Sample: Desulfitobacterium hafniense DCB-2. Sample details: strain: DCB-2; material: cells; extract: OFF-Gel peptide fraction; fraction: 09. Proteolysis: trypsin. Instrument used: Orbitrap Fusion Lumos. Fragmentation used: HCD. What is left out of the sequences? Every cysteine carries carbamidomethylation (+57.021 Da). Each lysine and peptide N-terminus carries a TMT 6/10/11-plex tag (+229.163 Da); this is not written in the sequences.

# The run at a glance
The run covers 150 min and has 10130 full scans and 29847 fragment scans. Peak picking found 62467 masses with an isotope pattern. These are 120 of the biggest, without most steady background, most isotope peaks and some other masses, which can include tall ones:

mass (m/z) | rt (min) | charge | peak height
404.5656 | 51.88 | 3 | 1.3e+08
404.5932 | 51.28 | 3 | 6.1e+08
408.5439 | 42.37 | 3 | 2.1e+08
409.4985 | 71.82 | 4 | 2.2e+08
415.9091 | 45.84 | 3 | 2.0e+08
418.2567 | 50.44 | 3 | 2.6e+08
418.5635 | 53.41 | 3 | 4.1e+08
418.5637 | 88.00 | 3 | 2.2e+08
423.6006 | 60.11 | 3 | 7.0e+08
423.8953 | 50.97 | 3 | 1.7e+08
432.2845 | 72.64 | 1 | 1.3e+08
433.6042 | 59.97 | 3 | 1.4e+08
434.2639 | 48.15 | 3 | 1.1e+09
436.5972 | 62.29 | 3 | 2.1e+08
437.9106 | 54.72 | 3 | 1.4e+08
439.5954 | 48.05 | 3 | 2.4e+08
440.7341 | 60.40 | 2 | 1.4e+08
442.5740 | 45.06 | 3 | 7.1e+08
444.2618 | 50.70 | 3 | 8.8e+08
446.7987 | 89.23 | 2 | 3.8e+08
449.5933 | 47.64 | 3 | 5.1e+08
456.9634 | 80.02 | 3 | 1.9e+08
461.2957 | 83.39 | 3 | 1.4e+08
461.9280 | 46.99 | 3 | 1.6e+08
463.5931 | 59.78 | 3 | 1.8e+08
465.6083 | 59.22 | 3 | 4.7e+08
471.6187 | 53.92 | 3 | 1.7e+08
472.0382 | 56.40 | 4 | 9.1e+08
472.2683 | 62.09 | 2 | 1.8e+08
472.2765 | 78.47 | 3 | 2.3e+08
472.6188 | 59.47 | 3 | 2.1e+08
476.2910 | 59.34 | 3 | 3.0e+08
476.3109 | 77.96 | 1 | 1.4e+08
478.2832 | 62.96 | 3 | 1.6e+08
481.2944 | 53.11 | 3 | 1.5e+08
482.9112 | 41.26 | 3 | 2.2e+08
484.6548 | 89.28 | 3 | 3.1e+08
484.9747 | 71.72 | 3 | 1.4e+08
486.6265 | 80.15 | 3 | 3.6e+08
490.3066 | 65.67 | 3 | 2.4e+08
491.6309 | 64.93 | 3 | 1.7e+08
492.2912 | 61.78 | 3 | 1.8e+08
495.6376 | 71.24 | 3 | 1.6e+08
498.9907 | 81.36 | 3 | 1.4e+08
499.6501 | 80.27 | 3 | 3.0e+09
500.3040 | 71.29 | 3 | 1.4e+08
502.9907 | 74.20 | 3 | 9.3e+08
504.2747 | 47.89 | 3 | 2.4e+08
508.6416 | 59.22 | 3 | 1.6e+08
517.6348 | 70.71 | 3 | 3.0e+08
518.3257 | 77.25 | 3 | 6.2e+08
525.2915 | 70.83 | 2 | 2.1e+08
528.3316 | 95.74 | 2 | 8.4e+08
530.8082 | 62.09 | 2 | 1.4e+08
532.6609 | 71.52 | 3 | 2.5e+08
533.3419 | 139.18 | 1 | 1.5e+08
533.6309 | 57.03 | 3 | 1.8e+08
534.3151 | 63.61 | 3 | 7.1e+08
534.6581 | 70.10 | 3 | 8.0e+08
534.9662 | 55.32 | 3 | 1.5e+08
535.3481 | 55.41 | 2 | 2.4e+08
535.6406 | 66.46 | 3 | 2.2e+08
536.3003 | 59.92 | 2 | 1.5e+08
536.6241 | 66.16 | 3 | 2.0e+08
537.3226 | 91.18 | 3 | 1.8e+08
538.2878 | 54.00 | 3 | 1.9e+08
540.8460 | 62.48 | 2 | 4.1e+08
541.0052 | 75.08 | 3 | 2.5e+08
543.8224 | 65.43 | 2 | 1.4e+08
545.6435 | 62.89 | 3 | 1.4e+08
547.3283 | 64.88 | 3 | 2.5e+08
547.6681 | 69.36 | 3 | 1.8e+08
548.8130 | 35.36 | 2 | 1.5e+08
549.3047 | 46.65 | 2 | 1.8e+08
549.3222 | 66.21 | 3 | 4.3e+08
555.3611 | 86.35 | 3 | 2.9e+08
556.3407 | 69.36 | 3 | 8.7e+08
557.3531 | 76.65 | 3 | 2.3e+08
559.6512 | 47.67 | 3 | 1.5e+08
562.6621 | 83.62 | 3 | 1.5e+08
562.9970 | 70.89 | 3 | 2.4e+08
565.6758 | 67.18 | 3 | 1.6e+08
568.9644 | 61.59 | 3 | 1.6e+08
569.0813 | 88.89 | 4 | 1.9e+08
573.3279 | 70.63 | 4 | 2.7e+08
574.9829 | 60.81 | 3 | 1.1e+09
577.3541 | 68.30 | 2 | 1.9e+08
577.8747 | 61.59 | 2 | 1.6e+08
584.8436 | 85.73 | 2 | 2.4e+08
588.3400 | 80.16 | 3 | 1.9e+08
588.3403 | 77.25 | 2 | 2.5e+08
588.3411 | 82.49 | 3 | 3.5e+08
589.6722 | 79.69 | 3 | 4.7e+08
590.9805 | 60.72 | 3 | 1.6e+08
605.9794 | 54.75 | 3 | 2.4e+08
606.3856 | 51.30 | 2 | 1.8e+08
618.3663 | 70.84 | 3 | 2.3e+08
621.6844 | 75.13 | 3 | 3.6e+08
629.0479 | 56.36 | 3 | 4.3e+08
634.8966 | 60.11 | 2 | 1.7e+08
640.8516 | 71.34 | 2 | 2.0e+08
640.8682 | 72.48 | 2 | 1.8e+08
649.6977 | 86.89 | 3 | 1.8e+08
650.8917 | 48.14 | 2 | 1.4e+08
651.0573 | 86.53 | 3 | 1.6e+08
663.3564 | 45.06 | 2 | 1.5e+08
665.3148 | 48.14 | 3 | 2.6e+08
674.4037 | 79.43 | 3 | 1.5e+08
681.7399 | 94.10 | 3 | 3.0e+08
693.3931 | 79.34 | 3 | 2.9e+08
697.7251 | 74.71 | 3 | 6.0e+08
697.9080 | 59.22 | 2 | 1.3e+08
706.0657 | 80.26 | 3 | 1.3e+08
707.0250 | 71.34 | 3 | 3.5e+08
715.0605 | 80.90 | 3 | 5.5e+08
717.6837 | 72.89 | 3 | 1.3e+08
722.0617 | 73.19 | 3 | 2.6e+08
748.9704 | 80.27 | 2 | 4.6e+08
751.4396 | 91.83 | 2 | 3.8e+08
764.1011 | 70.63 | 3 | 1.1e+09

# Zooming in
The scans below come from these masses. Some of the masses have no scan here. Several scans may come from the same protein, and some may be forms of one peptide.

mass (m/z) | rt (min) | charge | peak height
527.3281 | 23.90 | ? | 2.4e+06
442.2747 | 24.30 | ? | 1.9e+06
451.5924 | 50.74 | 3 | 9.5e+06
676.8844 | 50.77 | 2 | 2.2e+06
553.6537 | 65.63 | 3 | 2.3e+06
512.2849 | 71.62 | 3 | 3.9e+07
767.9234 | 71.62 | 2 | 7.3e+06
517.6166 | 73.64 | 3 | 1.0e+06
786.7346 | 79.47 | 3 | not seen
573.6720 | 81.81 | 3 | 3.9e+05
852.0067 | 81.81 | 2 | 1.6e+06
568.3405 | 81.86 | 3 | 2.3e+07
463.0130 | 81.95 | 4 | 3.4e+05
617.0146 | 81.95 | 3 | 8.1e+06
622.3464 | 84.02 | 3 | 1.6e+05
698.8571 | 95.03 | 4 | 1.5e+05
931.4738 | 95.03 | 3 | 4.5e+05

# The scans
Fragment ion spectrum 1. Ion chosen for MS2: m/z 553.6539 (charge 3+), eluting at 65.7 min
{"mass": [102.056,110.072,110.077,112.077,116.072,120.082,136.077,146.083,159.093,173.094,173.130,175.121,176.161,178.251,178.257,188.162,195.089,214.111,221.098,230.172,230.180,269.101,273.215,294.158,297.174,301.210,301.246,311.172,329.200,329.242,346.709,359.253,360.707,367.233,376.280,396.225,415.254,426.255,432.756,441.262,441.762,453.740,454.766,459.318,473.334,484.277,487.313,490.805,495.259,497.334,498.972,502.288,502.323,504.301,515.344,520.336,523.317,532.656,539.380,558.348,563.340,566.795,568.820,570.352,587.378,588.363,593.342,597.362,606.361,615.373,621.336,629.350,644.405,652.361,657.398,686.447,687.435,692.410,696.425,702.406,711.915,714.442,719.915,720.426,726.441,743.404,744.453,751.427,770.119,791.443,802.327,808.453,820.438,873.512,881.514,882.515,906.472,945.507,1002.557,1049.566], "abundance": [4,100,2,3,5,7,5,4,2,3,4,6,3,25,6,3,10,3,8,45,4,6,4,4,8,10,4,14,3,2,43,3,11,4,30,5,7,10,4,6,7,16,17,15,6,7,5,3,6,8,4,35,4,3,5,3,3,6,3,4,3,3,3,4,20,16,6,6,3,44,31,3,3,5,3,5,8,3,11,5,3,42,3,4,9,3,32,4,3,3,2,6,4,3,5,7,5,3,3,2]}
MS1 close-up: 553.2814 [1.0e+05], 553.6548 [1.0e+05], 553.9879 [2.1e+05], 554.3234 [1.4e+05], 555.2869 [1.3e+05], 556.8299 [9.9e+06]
Ion assignments:
110.072,imm H
230.172,intact tag
294.158,internal VHG
359.253,y1-NH3
376.280,y1
415.254,b3
426.255,b7^2+
454.766,b8^2+
459.318,y2-CH4SO
484.277,b4-H2O
502.288,b4
504.301,b9^2+
523.317,y2
568.820,b10^2+
587.378,a5
588.363,y3-CH4SO
597.362,b5-H2O
615.373,b5
652.361,y3
686.447,a6
687.435,y4-CH4SO
696.425,b6-H2O
714.442,b6
744.453,y5-CH4SO
751.427,y4
808.453,y5
881.514,y6-CH4SO
945.507,y6
Best hit: GGASLVHGVQ[+0.9840]M[+15.9949]K
P(correct): 99%
Alternatives: none
Source protein: Alkylhydroperoxidase like protein, AhpD family (Dhaf_1924, B8FR49)

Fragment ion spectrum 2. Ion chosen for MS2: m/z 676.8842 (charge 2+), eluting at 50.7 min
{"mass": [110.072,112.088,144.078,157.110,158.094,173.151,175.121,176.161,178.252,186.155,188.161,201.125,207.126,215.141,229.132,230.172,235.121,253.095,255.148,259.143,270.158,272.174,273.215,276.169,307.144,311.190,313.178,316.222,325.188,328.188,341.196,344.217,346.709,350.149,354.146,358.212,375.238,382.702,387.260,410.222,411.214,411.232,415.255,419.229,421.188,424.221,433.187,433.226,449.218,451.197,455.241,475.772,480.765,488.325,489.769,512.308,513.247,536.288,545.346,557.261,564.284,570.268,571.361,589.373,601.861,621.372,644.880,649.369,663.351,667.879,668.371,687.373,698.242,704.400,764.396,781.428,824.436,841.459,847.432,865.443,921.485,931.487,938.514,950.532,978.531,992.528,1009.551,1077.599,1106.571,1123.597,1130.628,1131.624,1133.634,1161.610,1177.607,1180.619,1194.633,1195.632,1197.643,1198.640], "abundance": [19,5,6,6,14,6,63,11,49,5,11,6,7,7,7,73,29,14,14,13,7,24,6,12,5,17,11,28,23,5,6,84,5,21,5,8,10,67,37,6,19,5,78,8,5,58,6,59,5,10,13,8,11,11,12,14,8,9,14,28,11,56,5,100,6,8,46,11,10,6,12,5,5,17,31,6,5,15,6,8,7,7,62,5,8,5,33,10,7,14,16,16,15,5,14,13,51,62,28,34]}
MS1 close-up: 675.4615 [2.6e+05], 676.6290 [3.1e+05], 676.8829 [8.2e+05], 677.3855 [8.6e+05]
Ion assignments:
110.072,imm H
112.088,imm R-NH3
157.110,y1-H2O
158.094,y1-NH3
175.121,y1
201.125,internal VT
207.126,internal PH-CO
215.141,internal TL
230.172,intact tag
235.121,internal PH
253.095,internal HD
259.143,y2-NH3
276.169,y2
316.222,a1
344.217,b1
350.149,internal PHD
354.146,internal HDT
358.212,y3-NH3
375.238,y3
382.702,b5^2+
387.260,a2
415.255,b2
421.188,internal APHD
424.221,b6-H2O^2+
433.226,b6^2+
451.197,internal PHDT
480.765,b7-H2O^2+
488.325,y4
489.769,b7^2+
512.308,b3
564.284,internal PHDTL
571.361,y5-H2O
589.373,y5
621.372,a4
649.369,b4
663.351,internal PHDTLV
667.879,parent-H2O^2+
668.371,parent-NH3^2+
687.373,y6-NH3
704.400,y6
764.396,b5
824.436,y7-NH3
841.459,y7
847.432,b6-H2O
865.443,b6
921.485,y8-NH3
938.514,y8
950.532,a7
978.531,b7
992.528,y9-NH3
1009.551,y9
1077.599,b8
Best hit: NAPHDTLVTR
P(correct): 99%
Alternatives: none
Source protein: Probable glycine dehydrogenase (decarboxylating) subunit 2 (gcvPB, B8FT30)

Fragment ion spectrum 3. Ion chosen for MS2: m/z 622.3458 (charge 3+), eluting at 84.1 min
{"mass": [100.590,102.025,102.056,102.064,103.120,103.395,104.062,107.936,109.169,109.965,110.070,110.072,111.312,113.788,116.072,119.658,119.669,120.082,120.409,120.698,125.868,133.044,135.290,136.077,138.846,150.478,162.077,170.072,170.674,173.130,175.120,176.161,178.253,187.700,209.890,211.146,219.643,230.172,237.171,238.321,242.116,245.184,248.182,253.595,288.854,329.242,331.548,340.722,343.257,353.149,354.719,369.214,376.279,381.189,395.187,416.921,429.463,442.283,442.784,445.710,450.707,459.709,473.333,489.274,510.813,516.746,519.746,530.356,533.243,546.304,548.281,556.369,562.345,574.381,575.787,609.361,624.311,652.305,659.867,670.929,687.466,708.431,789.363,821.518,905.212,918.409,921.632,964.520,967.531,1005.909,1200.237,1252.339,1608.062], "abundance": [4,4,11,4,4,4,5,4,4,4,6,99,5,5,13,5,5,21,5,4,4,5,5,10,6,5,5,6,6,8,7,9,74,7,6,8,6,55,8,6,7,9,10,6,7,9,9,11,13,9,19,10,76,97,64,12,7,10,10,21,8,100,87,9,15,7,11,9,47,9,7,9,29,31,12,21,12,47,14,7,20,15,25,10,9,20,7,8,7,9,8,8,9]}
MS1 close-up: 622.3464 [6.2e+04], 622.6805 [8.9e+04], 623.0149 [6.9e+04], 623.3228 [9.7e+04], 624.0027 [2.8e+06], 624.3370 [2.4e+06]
Ion assignments:
102.056,imm E
110.072,imm H
120.082,imm F
133.044,imm C(cam)
230.172,intact tag
237.171,y2^2+
329.242,b1
376.279,y1
395.187,b4^2+
450.707,b5-H2O^2+
459.709,b5^2+
473.333,y2
489.274,b2
533.243,b6^2+
556.369,y3-H2O
574.381,y3
624.311,a3
652.305,b3
687.466,y4
789.363,b4
918.409,b5
Best hit: VCM[+31.9898]HEFIITPK
P(correct): 90%
Alternatives: none
Source protein: Probable glycine dehydrogenase (decarboxylating) subunit 2 (gcvPB, B8FT30)

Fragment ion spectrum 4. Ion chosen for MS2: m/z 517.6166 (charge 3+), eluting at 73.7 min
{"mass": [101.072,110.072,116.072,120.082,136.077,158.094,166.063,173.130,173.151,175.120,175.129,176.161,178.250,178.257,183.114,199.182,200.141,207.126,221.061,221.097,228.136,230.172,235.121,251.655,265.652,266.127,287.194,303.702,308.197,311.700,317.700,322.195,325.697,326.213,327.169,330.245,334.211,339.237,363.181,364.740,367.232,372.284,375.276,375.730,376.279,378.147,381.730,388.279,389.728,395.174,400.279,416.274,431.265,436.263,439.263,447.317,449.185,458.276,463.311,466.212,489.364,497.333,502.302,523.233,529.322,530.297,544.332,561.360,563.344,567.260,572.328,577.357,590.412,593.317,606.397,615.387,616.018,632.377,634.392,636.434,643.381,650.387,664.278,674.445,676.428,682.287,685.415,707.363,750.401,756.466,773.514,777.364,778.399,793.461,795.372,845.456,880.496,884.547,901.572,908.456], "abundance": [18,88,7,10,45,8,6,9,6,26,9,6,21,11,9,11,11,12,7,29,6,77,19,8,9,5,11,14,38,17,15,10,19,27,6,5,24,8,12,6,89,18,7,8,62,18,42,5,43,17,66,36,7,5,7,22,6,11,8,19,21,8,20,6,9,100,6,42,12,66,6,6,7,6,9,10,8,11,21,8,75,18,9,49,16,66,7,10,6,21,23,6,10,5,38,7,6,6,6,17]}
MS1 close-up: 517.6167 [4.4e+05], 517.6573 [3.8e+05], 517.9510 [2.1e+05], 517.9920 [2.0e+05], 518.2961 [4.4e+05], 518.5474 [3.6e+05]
Ion assignments:
110.072,imm H
136.077,imm Y
158.094,y1-NH3
175.120,y1
230.172,intact tag
265.652,b2^2+
322.195,b3^2+
339.237,a1
367.232,b1
378.147,y3-NH3
395.174,y3
449.185,y4-NH3
466.212,y4
502.302,a2
530.297,b2
567.260,y5
615.387,a3
643.381,b3
664.278,y6-H2O
682.287,y6
756.466,b4
777.364,y7-H2O
795.372,y7
908.456,y8
Best hit: HYIIIDTAGM[+31.9898]R
P(correct): 85%
Alternatives: none
Source protein: GTPase Der (der, B8G2P9)

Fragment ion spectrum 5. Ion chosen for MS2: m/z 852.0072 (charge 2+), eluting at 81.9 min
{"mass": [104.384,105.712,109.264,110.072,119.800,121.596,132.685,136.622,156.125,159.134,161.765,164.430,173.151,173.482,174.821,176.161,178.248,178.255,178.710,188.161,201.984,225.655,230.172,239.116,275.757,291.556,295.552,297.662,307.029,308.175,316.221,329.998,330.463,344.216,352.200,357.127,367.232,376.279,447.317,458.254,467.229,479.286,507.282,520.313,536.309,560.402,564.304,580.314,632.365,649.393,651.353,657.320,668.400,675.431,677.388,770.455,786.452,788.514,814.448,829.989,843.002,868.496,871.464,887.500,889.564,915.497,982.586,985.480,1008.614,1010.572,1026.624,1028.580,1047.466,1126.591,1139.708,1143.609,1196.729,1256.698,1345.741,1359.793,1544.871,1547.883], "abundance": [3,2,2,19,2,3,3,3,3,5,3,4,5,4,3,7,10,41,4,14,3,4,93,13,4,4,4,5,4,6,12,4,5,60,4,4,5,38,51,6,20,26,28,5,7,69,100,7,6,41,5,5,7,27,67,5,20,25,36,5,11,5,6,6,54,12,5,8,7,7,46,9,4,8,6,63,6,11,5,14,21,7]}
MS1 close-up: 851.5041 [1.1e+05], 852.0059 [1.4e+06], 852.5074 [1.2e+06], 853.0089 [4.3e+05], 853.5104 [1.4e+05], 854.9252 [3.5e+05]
Ion assignments:
110.072,imm H
230.172,intact tag
239.116,internal HT
308.175,internal GIH
316.221,a1
344.216,b1
352.200,internal IHT
376.279,y1
447.317,y2
458.254,b6^2+
467.229,internal HTLD
479.286,a2
507.282,b2
536.309,a3
560.402,y3
564.304,b3
649.393,a4
675.431,y4
677.388,b4
786.452,a5
788.514,y5
814.448,b5
843.002,parent-H2O^2+
887.500,a6
889.564,y6
915.497,b6
1008.614,y7-H2O
1010.572,b7-H2O
1026.624,y7
1028.580,b7
1126.591,b8-NH3
1139.708,y8
1143.609,b8
1196.729,y9
1256.698,b9
1359.793,y10
Best hit: NYGIHTLDIAK
P(correct): 99%
Alternatives: none
Source protein: Probable glycine dehydrogenase (decarboxylating) subunit 2 (gcvPB, B8FT30)

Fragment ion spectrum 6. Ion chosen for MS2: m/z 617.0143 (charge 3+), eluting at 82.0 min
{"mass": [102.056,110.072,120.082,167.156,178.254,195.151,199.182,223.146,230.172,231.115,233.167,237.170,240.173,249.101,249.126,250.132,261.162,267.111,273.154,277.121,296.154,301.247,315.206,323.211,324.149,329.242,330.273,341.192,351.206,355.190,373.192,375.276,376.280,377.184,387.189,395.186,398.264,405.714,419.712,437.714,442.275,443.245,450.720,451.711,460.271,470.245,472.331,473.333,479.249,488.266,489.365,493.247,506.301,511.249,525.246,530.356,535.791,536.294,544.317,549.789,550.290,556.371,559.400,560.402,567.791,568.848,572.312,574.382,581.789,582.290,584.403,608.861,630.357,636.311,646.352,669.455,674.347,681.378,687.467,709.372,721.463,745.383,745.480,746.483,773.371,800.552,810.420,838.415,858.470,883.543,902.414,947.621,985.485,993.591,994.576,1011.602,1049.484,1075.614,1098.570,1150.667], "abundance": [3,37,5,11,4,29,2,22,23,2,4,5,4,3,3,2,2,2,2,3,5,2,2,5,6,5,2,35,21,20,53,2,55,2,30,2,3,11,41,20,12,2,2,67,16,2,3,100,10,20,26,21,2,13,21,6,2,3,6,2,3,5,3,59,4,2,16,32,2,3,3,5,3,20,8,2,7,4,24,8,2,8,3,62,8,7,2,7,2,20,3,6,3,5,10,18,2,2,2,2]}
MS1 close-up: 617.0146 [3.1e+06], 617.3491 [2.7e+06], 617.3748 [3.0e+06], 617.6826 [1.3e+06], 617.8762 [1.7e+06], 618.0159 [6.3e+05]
Compared with scan 3, this peptide measures about 15.99 Da lighter. The peaks in common include scan 3's b1, y1, y2, y2^2+, y3 and y4. Moved by the same mass, divided by the ion's charge: scan 3's b3 to 636.311, b4 to 773.371, b4^2+ to 387.189, b5 to 902.414, b5^2+ to 451.711.
Ion assignments:
102.056,imm E
110.072,imm H
120.082,imm F
230.172,intact tag
237.170,y2^2+
301.247,a1
329.242,b1
376.280,y1
387.189,b4^2+
451.711,b5^2+
473.333,y2
525.246,b6^2+
556.371,y3-H2O
572.312,b3-CH4SO
574.382,y3
581.789,b7^2+
582.290,b7^2+ isotope
636.311,b3
669.455,y4-H2O
687.467,y4
709.372,b4-CH4SO
773.371,b4
800.552,y5
838.415,b5-CH4SO
902.414,b5
947.621,y6
985.485,b6-CH4SO
1049.484,b6
1098.570,b7-CH4SO
Best hit: VCM[+15.9949]HEFIITPK
P(correct): 99%
Alternatives: none
Source protein: Probable glycine dehydrogenase (decarboxylating) subunit 2 (gcvPB, B8FT30)

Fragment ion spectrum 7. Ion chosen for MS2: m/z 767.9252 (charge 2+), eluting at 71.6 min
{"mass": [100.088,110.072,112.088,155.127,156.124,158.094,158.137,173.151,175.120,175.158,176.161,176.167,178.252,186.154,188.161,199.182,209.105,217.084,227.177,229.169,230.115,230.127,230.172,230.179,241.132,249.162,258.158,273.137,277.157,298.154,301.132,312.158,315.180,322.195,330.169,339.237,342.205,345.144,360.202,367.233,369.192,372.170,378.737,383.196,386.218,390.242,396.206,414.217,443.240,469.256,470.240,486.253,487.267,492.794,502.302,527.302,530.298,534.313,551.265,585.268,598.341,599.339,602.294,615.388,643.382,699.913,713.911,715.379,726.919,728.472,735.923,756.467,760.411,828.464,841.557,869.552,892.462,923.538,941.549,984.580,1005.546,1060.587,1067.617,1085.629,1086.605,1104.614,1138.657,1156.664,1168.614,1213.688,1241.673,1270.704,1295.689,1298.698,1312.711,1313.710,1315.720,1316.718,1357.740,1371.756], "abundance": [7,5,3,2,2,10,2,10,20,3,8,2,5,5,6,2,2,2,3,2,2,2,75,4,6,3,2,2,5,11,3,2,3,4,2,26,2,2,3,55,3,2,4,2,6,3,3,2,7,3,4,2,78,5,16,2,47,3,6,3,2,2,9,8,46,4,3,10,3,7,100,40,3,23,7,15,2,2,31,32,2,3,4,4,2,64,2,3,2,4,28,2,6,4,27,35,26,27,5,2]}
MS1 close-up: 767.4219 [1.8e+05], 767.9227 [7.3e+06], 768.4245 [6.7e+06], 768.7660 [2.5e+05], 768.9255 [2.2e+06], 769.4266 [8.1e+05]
Relative to scan 4, this peptide measures about 15.99 Da lighter. Shared peaks include that scan's b1, b2, b3, b4 and y1. Shifted by that mass: scan 4's y5 to 551.265, y8 to 892.462.
Ion assignments:
110.072,imm H
112.088,imm R-NH3
158.094,y1-NH3
175.120,y1
230.115,internal TAG
230.172,intact tag
258.158,y2-CH4SO
312.158,internal IDT-H2O
315.180,y3-CH4SO
330.169,internal IDT
339.237,a1
342.205,internal IID
345.144,internal DTAG
367.233,b1
386.218,y4-CH4SO
390.242,internal YII
487.267,y5-CH4SO
492.794,b6^2+
502.302,a2
530.298,b2
534.313,b7-H2O^2+
551.265,y5
598.341,b9-H2O^2+
602.294,y6-CH4SO
615.388,a3
643.382,b3
715.379,y7-CH4SO
728.472,a4
735.923,parent-CH4SO^2+
756.467,b4
828.464,y8-CH4SO
841.557,a5
869.552,b5
892.462,y8
941.549,y9-CH4SO
984.580,b6
1005.546,y9
1067.617,b7-H2O
1085.629,b7
1104.614,y10-CH4SO
1138.657,b8-H2O
1156.664,b8
1168.614,y10
1213.688,b9
Best hit: HYIIIDTAGM[+15.9949]R
P(correct): 99%
Alternatives: none
Source protein: GTPase Der (der, B8G2P9)

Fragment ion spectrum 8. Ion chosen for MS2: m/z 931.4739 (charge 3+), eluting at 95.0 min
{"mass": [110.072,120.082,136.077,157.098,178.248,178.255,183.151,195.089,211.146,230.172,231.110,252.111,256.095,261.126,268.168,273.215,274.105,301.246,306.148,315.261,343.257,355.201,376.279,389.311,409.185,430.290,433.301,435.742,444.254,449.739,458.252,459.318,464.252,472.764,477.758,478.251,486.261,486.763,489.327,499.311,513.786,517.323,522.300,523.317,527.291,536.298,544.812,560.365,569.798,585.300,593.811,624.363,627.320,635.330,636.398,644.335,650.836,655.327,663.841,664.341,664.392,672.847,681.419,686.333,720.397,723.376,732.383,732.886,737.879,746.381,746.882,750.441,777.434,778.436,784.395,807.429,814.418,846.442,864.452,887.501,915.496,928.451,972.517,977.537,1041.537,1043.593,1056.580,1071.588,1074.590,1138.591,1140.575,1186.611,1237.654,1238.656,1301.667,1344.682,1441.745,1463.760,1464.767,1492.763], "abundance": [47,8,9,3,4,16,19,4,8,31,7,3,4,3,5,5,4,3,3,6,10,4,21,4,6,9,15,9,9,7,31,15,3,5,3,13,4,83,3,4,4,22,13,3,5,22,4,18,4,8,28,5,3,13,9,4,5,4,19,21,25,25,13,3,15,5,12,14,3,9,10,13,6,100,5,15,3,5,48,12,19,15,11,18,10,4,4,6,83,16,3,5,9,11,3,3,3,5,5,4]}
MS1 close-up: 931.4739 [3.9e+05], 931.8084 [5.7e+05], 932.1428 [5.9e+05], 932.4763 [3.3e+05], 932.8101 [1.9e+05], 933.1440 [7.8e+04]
Ion assignments:
110.072,imm H
120.082,imm F
136.077,imm Y
157.098,internal GV
183.151,internal PL-CO
195.089,internal HG
211.146,internal PL
230.172,intact tag
252.111,internal NH
256.095,internal DTG-H2O
261.126,internal YP
268.168,internal PLG
274.105,internal DTG
306.148,internal TGF
315.261,a1
343.257,b1
355.201,internal PLGS
376.279,y1
409.185,internal HGVD
430.290,b2
449.739,b6-NH3^2+
458.252,b6^2+
459.318,y2-CH4SO
477.758,b7-H2O^2+
478.251,b7-NH3^2+
486.763,b7^2+
489.327,a3
499.311,b3-H2O
517.323,b3
523.317,y2
527.291,b8-H2O^2+
536.298,b8^2+
560.365,y3-CH4SO
569.798,y8^2+
585.300,b9-NH3^2+
593.811,b9^2+
624.363,y3
635.330,b10-H2O^2+
636.398,a4
644.335,b10^2+
663.841,b11-H2O^2+
664.341,b11-H2O^2+ isotope
664.392,b4
672.847,b11^2+
720.397,y4-CH4SO
746.381,b12^2+
746.882,b12^2+ isotope
750.441,a5
778.436,b5
784.395,y4
807.429,y5-CH4SO
864.452,y6-CH4SO
887.501,a6
915.496,b6
928.451,y6
972.517,b7
977.537,y7-CH4SO
1041.537,y7
1043.593,a8
1071.588,b8
1074.590,y8-CH4SO
1138.591,y8
1186.611,b9
1237.654,y9-CH4SO
1238.656,y9-CH4SO isotope
1344.682,b11
1441.745,y11-CH4SO
Best hit: LSSFNHGVDTGFYPLGSCTM[+15.9949]K
P(correct): 99%
Alternatives: none
Source protein: Probable glycine dehydrogenase (decarboxylating) subunit 2 (gcvPB, B8FT30)

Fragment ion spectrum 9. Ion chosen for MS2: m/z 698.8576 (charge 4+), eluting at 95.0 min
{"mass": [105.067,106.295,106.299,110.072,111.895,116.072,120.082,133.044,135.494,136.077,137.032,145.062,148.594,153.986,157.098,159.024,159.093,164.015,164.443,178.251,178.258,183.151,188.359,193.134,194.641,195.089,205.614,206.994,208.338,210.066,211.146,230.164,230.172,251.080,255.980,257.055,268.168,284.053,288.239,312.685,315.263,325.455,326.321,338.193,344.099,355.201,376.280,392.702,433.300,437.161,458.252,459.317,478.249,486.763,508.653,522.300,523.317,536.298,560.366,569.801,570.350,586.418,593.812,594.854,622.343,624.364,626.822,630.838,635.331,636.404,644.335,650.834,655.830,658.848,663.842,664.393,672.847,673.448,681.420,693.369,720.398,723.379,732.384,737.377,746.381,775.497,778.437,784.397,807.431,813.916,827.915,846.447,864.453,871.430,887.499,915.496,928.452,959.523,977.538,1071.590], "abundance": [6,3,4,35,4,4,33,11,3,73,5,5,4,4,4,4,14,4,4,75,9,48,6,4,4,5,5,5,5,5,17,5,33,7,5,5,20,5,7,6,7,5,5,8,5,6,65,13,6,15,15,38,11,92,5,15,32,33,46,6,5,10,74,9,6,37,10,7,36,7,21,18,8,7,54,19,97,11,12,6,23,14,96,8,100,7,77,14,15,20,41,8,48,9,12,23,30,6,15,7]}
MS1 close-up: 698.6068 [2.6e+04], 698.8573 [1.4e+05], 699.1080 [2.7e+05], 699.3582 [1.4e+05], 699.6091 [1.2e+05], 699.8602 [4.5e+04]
Same neutral mass as scan 8, at another charge and at about the same time. Shared peaks include that scan's b11^2+, b12^2+, y1, y2, y3, y4, y6 and y8^2+.
Ion assignments:
110.072,imm H
120.082,imm F
133.044,imm C(cam)
136.077,imm Y
145.062,internal GS
157.098,internal GV
183.151,internal PL-CO
195.089,internal HG
211.146,internal PL
230.172,intact tag
268.168,internal PLG
312.685,y3^2+
315.263,a1
355.201,internal PLGS
376.280,y1
392.702,y4^2+
458.252,b6^2+
459.317,y2-CH4SO
478.249,b7-NH3^2+
486.763,b7^2+
523.317,y2
536.298,b8^2+
560.366,y3-CH4SO
569.801,y8^2+
593.812,b9^2+
624.364,y3
635.331,b10-H2O^2+
644.335,b10^2+
663.842,b11-H2O^2+
664.393,b4
672.847,b11^2+
720.398,y4-CH4SO
737.377,b12-H2O^2+
746.381,b12^2+
778.437,b5
784.397,y4
807.431,y5-CH4SO
827.915,b13^2+
864.453,y6-CH4SO
871.430,y5
887.499,a6
915.496,b6
928.452,y6
977.538,y7-CH4SO
1071.590,b8
Best hit: LSSFNHGVDTGFYPLGSCTM[+15.9949]K
P(correct): 99%
Alternatives: none
Source protein: Probable glycine dehydrogenase (decarboxylating) subunit 2 (gcvPB, B8FT30)

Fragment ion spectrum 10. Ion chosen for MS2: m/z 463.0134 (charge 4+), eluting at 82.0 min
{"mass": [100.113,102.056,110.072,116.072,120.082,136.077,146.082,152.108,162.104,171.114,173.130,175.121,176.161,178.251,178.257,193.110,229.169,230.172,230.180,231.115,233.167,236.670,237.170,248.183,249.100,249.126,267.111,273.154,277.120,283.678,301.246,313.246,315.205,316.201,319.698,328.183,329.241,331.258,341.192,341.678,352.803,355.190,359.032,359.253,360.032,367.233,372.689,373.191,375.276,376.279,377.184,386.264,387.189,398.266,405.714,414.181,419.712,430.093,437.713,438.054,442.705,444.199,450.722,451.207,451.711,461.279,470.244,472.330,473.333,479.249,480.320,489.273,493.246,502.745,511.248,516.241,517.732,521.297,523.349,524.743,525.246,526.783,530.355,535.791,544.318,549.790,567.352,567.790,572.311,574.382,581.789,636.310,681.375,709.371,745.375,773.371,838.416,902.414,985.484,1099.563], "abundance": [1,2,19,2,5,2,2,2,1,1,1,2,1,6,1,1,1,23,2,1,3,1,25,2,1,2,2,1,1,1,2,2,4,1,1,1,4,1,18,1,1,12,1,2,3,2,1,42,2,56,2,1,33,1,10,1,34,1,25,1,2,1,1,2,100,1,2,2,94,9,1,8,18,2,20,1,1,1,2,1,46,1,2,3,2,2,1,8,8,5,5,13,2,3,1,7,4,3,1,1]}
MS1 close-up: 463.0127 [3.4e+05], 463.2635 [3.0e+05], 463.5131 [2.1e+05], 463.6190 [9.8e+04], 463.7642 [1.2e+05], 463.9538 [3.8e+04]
Same neutral mass as scan 6, at another charge and at about the same time. Recurring here: scan 6's b5, b5^2+, b6^2+, b7^2+, y1, y2, y2^2+ and y3.
Ion assignments:
102.056,imm E
110.072,imm H
120.082,imm F
230.172,intact tag
237.170,y2^2+
249.100,internal HE-H2O
249.126,internal EF-CO
267.111,internal HE
277.120,internal EF
301.246,a1
329.241,b1
359.253,y1-NH3
376.279,y1
387.189,b4^2+
414.181,internal HEF
442.705,b5-H2O^2+
451.711,b5^2+
461.279,a2
473.333,y2
489.273,b2
516.241,b6-H2O^2+
525.246,b6^2+
572.311,b3-CH4SO
574.382,y3
581.789,b7^2+
636.310,b3
709.371,b4-CH4SO
745.375,a4
773.371,b4
838.416,b5-CH4SO
902.414,b5
985.484,b6-CH4SO
Best hit: VCM[+15.9949]HEFIITPK
P(correct): 99%
Alternatives: none
Source protein: Probable glycine dehydrogenase (decarboxylating) subunit 2 (gcvPB, B8FT30)

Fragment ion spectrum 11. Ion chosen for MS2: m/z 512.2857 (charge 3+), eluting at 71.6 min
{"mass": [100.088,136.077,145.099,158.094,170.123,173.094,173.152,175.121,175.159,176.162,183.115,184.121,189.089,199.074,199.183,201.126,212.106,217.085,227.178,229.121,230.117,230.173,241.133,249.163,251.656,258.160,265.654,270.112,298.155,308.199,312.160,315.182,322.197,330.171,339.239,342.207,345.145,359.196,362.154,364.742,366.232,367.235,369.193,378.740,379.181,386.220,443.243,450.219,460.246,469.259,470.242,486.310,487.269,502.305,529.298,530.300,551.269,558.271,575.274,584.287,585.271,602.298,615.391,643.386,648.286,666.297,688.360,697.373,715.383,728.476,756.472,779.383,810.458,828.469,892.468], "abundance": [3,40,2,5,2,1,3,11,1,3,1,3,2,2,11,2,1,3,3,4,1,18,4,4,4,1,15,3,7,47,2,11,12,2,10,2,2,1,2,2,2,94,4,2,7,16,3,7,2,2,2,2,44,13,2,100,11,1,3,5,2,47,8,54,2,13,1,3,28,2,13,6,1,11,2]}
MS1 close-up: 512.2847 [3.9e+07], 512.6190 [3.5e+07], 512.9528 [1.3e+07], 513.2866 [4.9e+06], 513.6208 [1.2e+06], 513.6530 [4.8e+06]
The same neutral mass as scan 7, in a different charge state and at about the same time. Shared peaks include scan 7's b1, b2, b3, b4, y1, y5 and y8.
Ion assignments:
136.077,imm Y
145.099,internal TA-CO
158.094,y1-NH3
173.094,internal TA
175.121,y1
184.121,b1^2+
189.089,internal DT-CO
199.074,internal DT-H2O
199.183,internal II-CO
201.126,internal ID-CO
212.106,internal TAG-H2O
217.085,internal DT
227.178,internal II
229.121,internal ID
230.117,internal TAG
230.173,intact tag
258.160,y2-CH4SO
265.654,b2^2+
312.160,internal IDT-H2O
315.182,y3-CH4SO
322.197,b3^2+
330.171,internal IDT
339.239,a1
342.207,internal IID
345.145,internal DTAG
362.154,y3-NH3
367.235,b1
378.740,b4^2+
379.181,y3
386.220,y4-CH4SO
450.219,y4
487.269,y5-CH4SO
502.305,a2
530.300,b2
551.269,y5
602.298,y6-CH4SO
615.391,a3
643.386,b3
648.286,y6-H2O
666.297,y6
715.383,y7-CH4SO
728.476,a4
756.472,b4
779.383,y7
828.469,y8-CH4SO
892.468,y8
Best hit: HYIIIDTAGM[+15.9949]R
P(correct): 99%
Alternatives: none
Source protein: GTPase Der (der, B8G2P9)

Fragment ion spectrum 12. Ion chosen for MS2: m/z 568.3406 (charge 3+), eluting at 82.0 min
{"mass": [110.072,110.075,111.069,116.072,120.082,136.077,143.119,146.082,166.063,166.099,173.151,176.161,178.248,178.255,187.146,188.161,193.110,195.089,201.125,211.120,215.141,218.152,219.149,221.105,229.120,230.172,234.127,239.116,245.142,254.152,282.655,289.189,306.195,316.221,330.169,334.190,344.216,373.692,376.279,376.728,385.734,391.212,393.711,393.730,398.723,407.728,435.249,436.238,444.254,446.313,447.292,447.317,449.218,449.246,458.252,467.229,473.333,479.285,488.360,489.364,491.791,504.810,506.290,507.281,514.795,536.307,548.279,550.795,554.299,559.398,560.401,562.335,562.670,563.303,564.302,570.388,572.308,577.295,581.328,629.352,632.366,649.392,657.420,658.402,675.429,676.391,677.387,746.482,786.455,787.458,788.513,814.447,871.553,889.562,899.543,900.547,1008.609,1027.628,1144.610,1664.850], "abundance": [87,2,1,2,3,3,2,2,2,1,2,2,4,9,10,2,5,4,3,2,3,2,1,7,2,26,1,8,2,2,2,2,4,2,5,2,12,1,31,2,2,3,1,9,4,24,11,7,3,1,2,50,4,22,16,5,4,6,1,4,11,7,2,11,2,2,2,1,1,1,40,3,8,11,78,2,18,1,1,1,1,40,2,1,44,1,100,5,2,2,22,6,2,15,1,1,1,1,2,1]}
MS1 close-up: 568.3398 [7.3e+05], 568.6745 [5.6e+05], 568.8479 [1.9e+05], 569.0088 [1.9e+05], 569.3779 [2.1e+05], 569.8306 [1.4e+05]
The same neutral mass as scan 5, in a different charge state and at about the same time. Shared peaks include scan 5's b5, b6^2+, y1, y2, y3, y4, y5 and y6.
Ion assignments:
110.072,imm H
136.077,imm Y
187.146,internal TL-CO
201.125,internal LD-CO
211.120,internal HT-CO
215.141,internal TL
221.105,internal HT-H2O
229.120,internal LD
230.172,intact tag
239.116,internal HT
316.221,a1
330.169,internal TLD
344.216,b1
376.279,y1
398.723,b5-H2O^2+
407.728,b5^2+
447.317,y2
449.246,b6-H2O^2+
458.252,b6^2+
467.229,internal HTLD
479.285,a2
504.810,y7-H2O^2+
507.281,b2
514.795,b7^2+
536.307,a3
560.401,y3
562.335,parent-H2O^3+
563.303,b8-H2O^2+
564.302,b3
572.308,b8^2+
649.392,a4
657.420,y4-H2O
658.402,y4-NH3
675.429,y4
677.387,b4
786.455,a5
788.513,y5
814.447,b5
871.553,y6-H2O
889.562,y6
1008.609,y7-H2O
Best hit: NYGIHTLDIAK
P(correct): 99%
Alternatives: none
Source protein: Probable glycine dehydrogenase (decarboxylating) subunit 2 (gcvPB, B8FT30)

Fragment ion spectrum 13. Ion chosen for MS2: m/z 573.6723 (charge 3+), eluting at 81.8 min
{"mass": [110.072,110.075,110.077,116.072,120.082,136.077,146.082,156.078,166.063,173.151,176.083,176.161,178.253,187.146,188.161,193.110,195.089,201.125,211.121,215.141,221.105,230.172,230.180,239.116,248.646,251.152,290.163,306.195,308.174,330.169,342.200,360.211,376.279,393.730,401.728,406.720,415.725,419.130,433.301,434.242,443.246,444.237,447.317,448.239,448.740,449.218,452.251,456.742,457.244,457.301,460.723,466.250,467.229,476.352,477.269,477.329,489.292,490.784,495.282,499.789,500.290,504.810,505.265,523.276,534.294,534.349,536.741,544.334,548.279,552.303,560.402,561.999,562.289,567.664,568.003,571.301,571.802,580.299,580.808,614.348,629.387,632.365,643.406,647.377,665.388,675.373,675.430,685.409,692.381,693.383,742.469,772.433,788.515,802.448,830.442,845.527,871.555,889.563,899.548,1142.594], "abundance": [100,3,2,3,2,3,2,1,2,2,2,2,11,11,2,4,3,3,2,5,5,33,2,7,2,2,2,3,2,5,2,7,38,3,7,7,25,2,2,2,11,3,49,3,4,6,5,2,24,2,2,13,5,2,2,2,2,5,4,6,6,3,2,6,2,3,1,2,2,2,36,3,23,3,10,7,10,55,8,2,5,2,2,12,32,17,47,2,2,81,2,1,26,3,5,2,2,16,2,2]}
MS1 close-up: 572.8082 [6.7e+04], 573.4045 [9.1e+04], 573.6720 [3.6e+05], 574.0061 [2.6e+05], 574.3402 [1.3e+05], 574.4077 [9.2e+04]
Ion assignments: nothing assigned
Best hit: no reliable match

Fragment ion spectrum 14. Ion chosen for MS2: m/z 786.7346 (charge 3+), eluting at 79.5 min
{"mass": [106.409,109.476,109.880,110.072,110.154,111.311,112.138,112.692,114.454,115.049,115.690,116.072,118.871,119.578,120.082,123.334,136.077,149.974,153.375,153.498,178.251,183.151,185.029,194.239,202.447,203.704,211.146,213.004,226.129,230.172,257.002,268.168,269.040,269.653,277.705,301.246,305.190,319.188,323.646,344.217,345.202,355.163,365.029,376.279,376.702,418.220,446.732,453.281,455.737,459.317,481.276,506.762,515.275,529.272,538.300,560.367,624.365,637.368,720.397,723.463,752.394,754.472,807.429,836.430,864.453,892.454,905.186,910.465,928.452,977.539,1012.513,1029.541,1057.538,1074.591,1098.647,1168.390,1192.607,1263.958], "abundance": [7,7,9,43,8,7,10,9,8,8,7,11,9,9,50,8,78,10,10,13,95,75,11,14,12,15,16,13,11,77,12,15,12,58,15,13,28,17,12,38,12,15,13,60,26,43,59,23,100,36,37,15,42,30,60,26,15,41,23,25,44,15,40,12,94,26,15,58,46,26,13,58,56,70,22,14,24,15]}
Against scan 8, the neutral mass is about 434.22 Da lighter. Recurring here: scan 8's y1, y3 and y6. Moved by the same mass, divided by the ion's charge: that scan's b5 to 344.217 (b1 here), b6 to 481.276 (b2 here), b7 to 538.300 (b3 here), b7^2+ to 269.653 (b3^2+ here), b8 to 637.368 (b4 here).
Ion assignments:
110.072,imm H
120.082,imm F
136.077,imm Y
183.151,internal PL-CO
211.146,internal PL
230.172,intact tag
268.168,internal PLG
269.653,b3^2+
319.188,b4^2+
344.217,b1
376.279,y1
376.702,b5^2+
418.220,b6-H2O^2+
446.732,b7-H2O^2+
453.281,a2
455.737,b7^2+
459.317,y2-CH4SO
481.276,b2
529.272,b8^2+
538.300,b3
560.367,y3-CH4SO
624.365,y3
637.368,b4
720.397,y4-CH4SO
752.394,b5
807.429,y5-CH4SO
864.453,y6-CH4SO
892.454,b7-H2O
910.465,b7
928.452,y6
977.539,y7-CH4SO
1029.541,a8
1057.538,b8
1074.591,y8-CH4SO
Best hit: NHGVDTGFYPLGSCTM[+15.9949]K
P(correct): 99%
Alternatives: none
Source protein: Probable glycine dehydrogenase (decarboxylating) subunit 2 (gcvPB, B8FT30)

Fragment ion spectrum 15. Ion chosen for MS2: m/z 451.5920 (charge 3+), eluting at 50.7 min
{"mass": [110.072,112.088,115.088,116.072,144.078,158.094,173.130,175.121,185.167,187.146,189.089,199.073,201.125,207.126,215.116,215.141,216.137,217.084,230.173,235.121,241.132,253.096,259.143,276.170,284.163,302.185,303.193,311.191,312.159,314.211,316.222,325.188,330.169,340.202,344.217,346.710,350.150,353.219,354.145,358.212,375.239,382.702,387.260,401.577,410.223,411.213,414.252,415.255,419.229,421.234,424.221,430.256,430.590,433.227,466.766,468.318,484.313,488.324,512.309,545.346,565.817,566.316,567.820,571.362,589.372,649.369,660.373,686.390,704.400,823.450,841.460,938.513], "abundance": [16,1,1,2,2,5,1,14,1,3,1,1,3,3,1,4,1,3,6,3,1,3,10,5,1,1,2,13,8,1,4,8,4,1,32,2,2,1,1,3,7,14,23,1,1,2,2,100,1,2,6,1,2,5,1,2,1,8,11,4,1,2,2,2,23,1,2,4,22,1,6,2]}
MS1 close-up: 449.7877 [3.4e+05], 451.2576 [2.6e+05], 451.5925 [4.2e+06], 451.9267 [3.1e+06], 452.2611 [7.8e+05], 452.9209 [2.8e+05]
Same neutral mass as scan 2, at another charge and at about the same time. The peaks in common include scan 2's y1, y2, y3, y4, y5, y6, y7 and y8.
Ion assignments:
110.072,imm H
112.088,imm R-NH3
158.094,y1-NH3
173.130,internal VT-CO
175.121,y1
187.146,internal TL-CO
189.089,internal DT-CO
199.073,internal DT-H2O
201.125,internal VT
207.126,internal PH-CO
215.141,internal TL
217.084,internal DT
230.173,intact tag
235.121,internal PH
253.096,internal HD
259.143,y2-NH3
276.170,y2
312.159,internal DTL-H2O
314.211,internal TLV
316.222,a1
325.188,b4^2+
330.169,internal DTL
344.217,b1
350.150,internal PHD
354.145,internal HDT
358.212,y3-NH3
375.239,y3
382.702,b5^2+
387.260,a2
415.255,b2
421.234,y7^2+
424.221,b6-H2O^2+
433.227,b6^2+
484.313,a3
488.324,y4
512.309,b3
571.362,y5-H2O
589.372,y5
649.369,b4
686.390,y6-H2O
704.400,y6
823.450,y7-H2O
841.460,y7
938.513,y8
Best hit: NAPHDTLVTR
P(correct): 99%
Alternatives: none
Source protein: Probable glycine dehydrogenase (decarboxylating) subunit 2 (gcvPB, B8FT30)

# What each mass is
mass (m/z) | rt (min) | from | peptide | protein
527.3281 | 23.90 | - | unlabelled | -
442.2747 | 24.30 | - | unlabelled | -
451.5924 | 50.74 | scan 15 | NAPHDTLVTR | gcvPB
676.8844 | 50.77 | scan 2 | NAPHDTLVTR | gcvPB
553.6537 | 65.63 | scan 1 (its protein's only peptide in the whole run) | GGASLVHGVQ[+0.9840]M[+15.9949]K | Alkylhydroperoxidase like protein, AhpD family (B8FR49) (rests on one peptide)
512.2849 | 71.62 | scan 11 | HYIIIDTAGM[+15.9949]R | der
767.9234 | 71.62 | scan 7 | HYIIIDTAGM[+15.9949]R | der
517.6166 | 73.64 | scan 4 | HYIIIDTAGM[+31.9898]R | der
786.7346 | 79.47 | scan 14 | NHGVDTGFYPLGSCTM[+15.9949]K | gcvPB
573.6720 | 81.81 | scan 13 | unlabelled | -
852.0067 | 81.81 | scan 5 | NYGIHTLDIAK | gcvPB
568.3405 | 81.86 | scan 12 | NYGIHTLDIAK | gcvPB
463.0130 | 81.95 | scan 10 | VCM[+15.9949]HEFIITPK | gcvPB
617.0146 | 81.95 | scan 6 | VCM[+15.9949]HEFIITPK | gcvPB
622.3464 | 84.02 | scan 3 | VCM[+31.9898]HEFIITPK | gcvPB
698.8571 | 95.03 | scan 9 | LSSFNHGVDTGFYPLGSCTM[+15.9949]K | gcvPB
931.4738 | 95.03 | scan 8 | LSSFNHGVDTGFYPLGSCTM[+15.9949]K | gcvPB

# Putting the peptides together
- Scans 2, 3, 5, 6, 8, 9, 10, 12, 14 and 15: 5 peptides of Probable glycine dehydrogenase (decarboxylating) subunit 2 (gcvPB, B8FT30). These scans cover residues 62-82, 378-388, 392-402 and 460-469 of its 487 residues.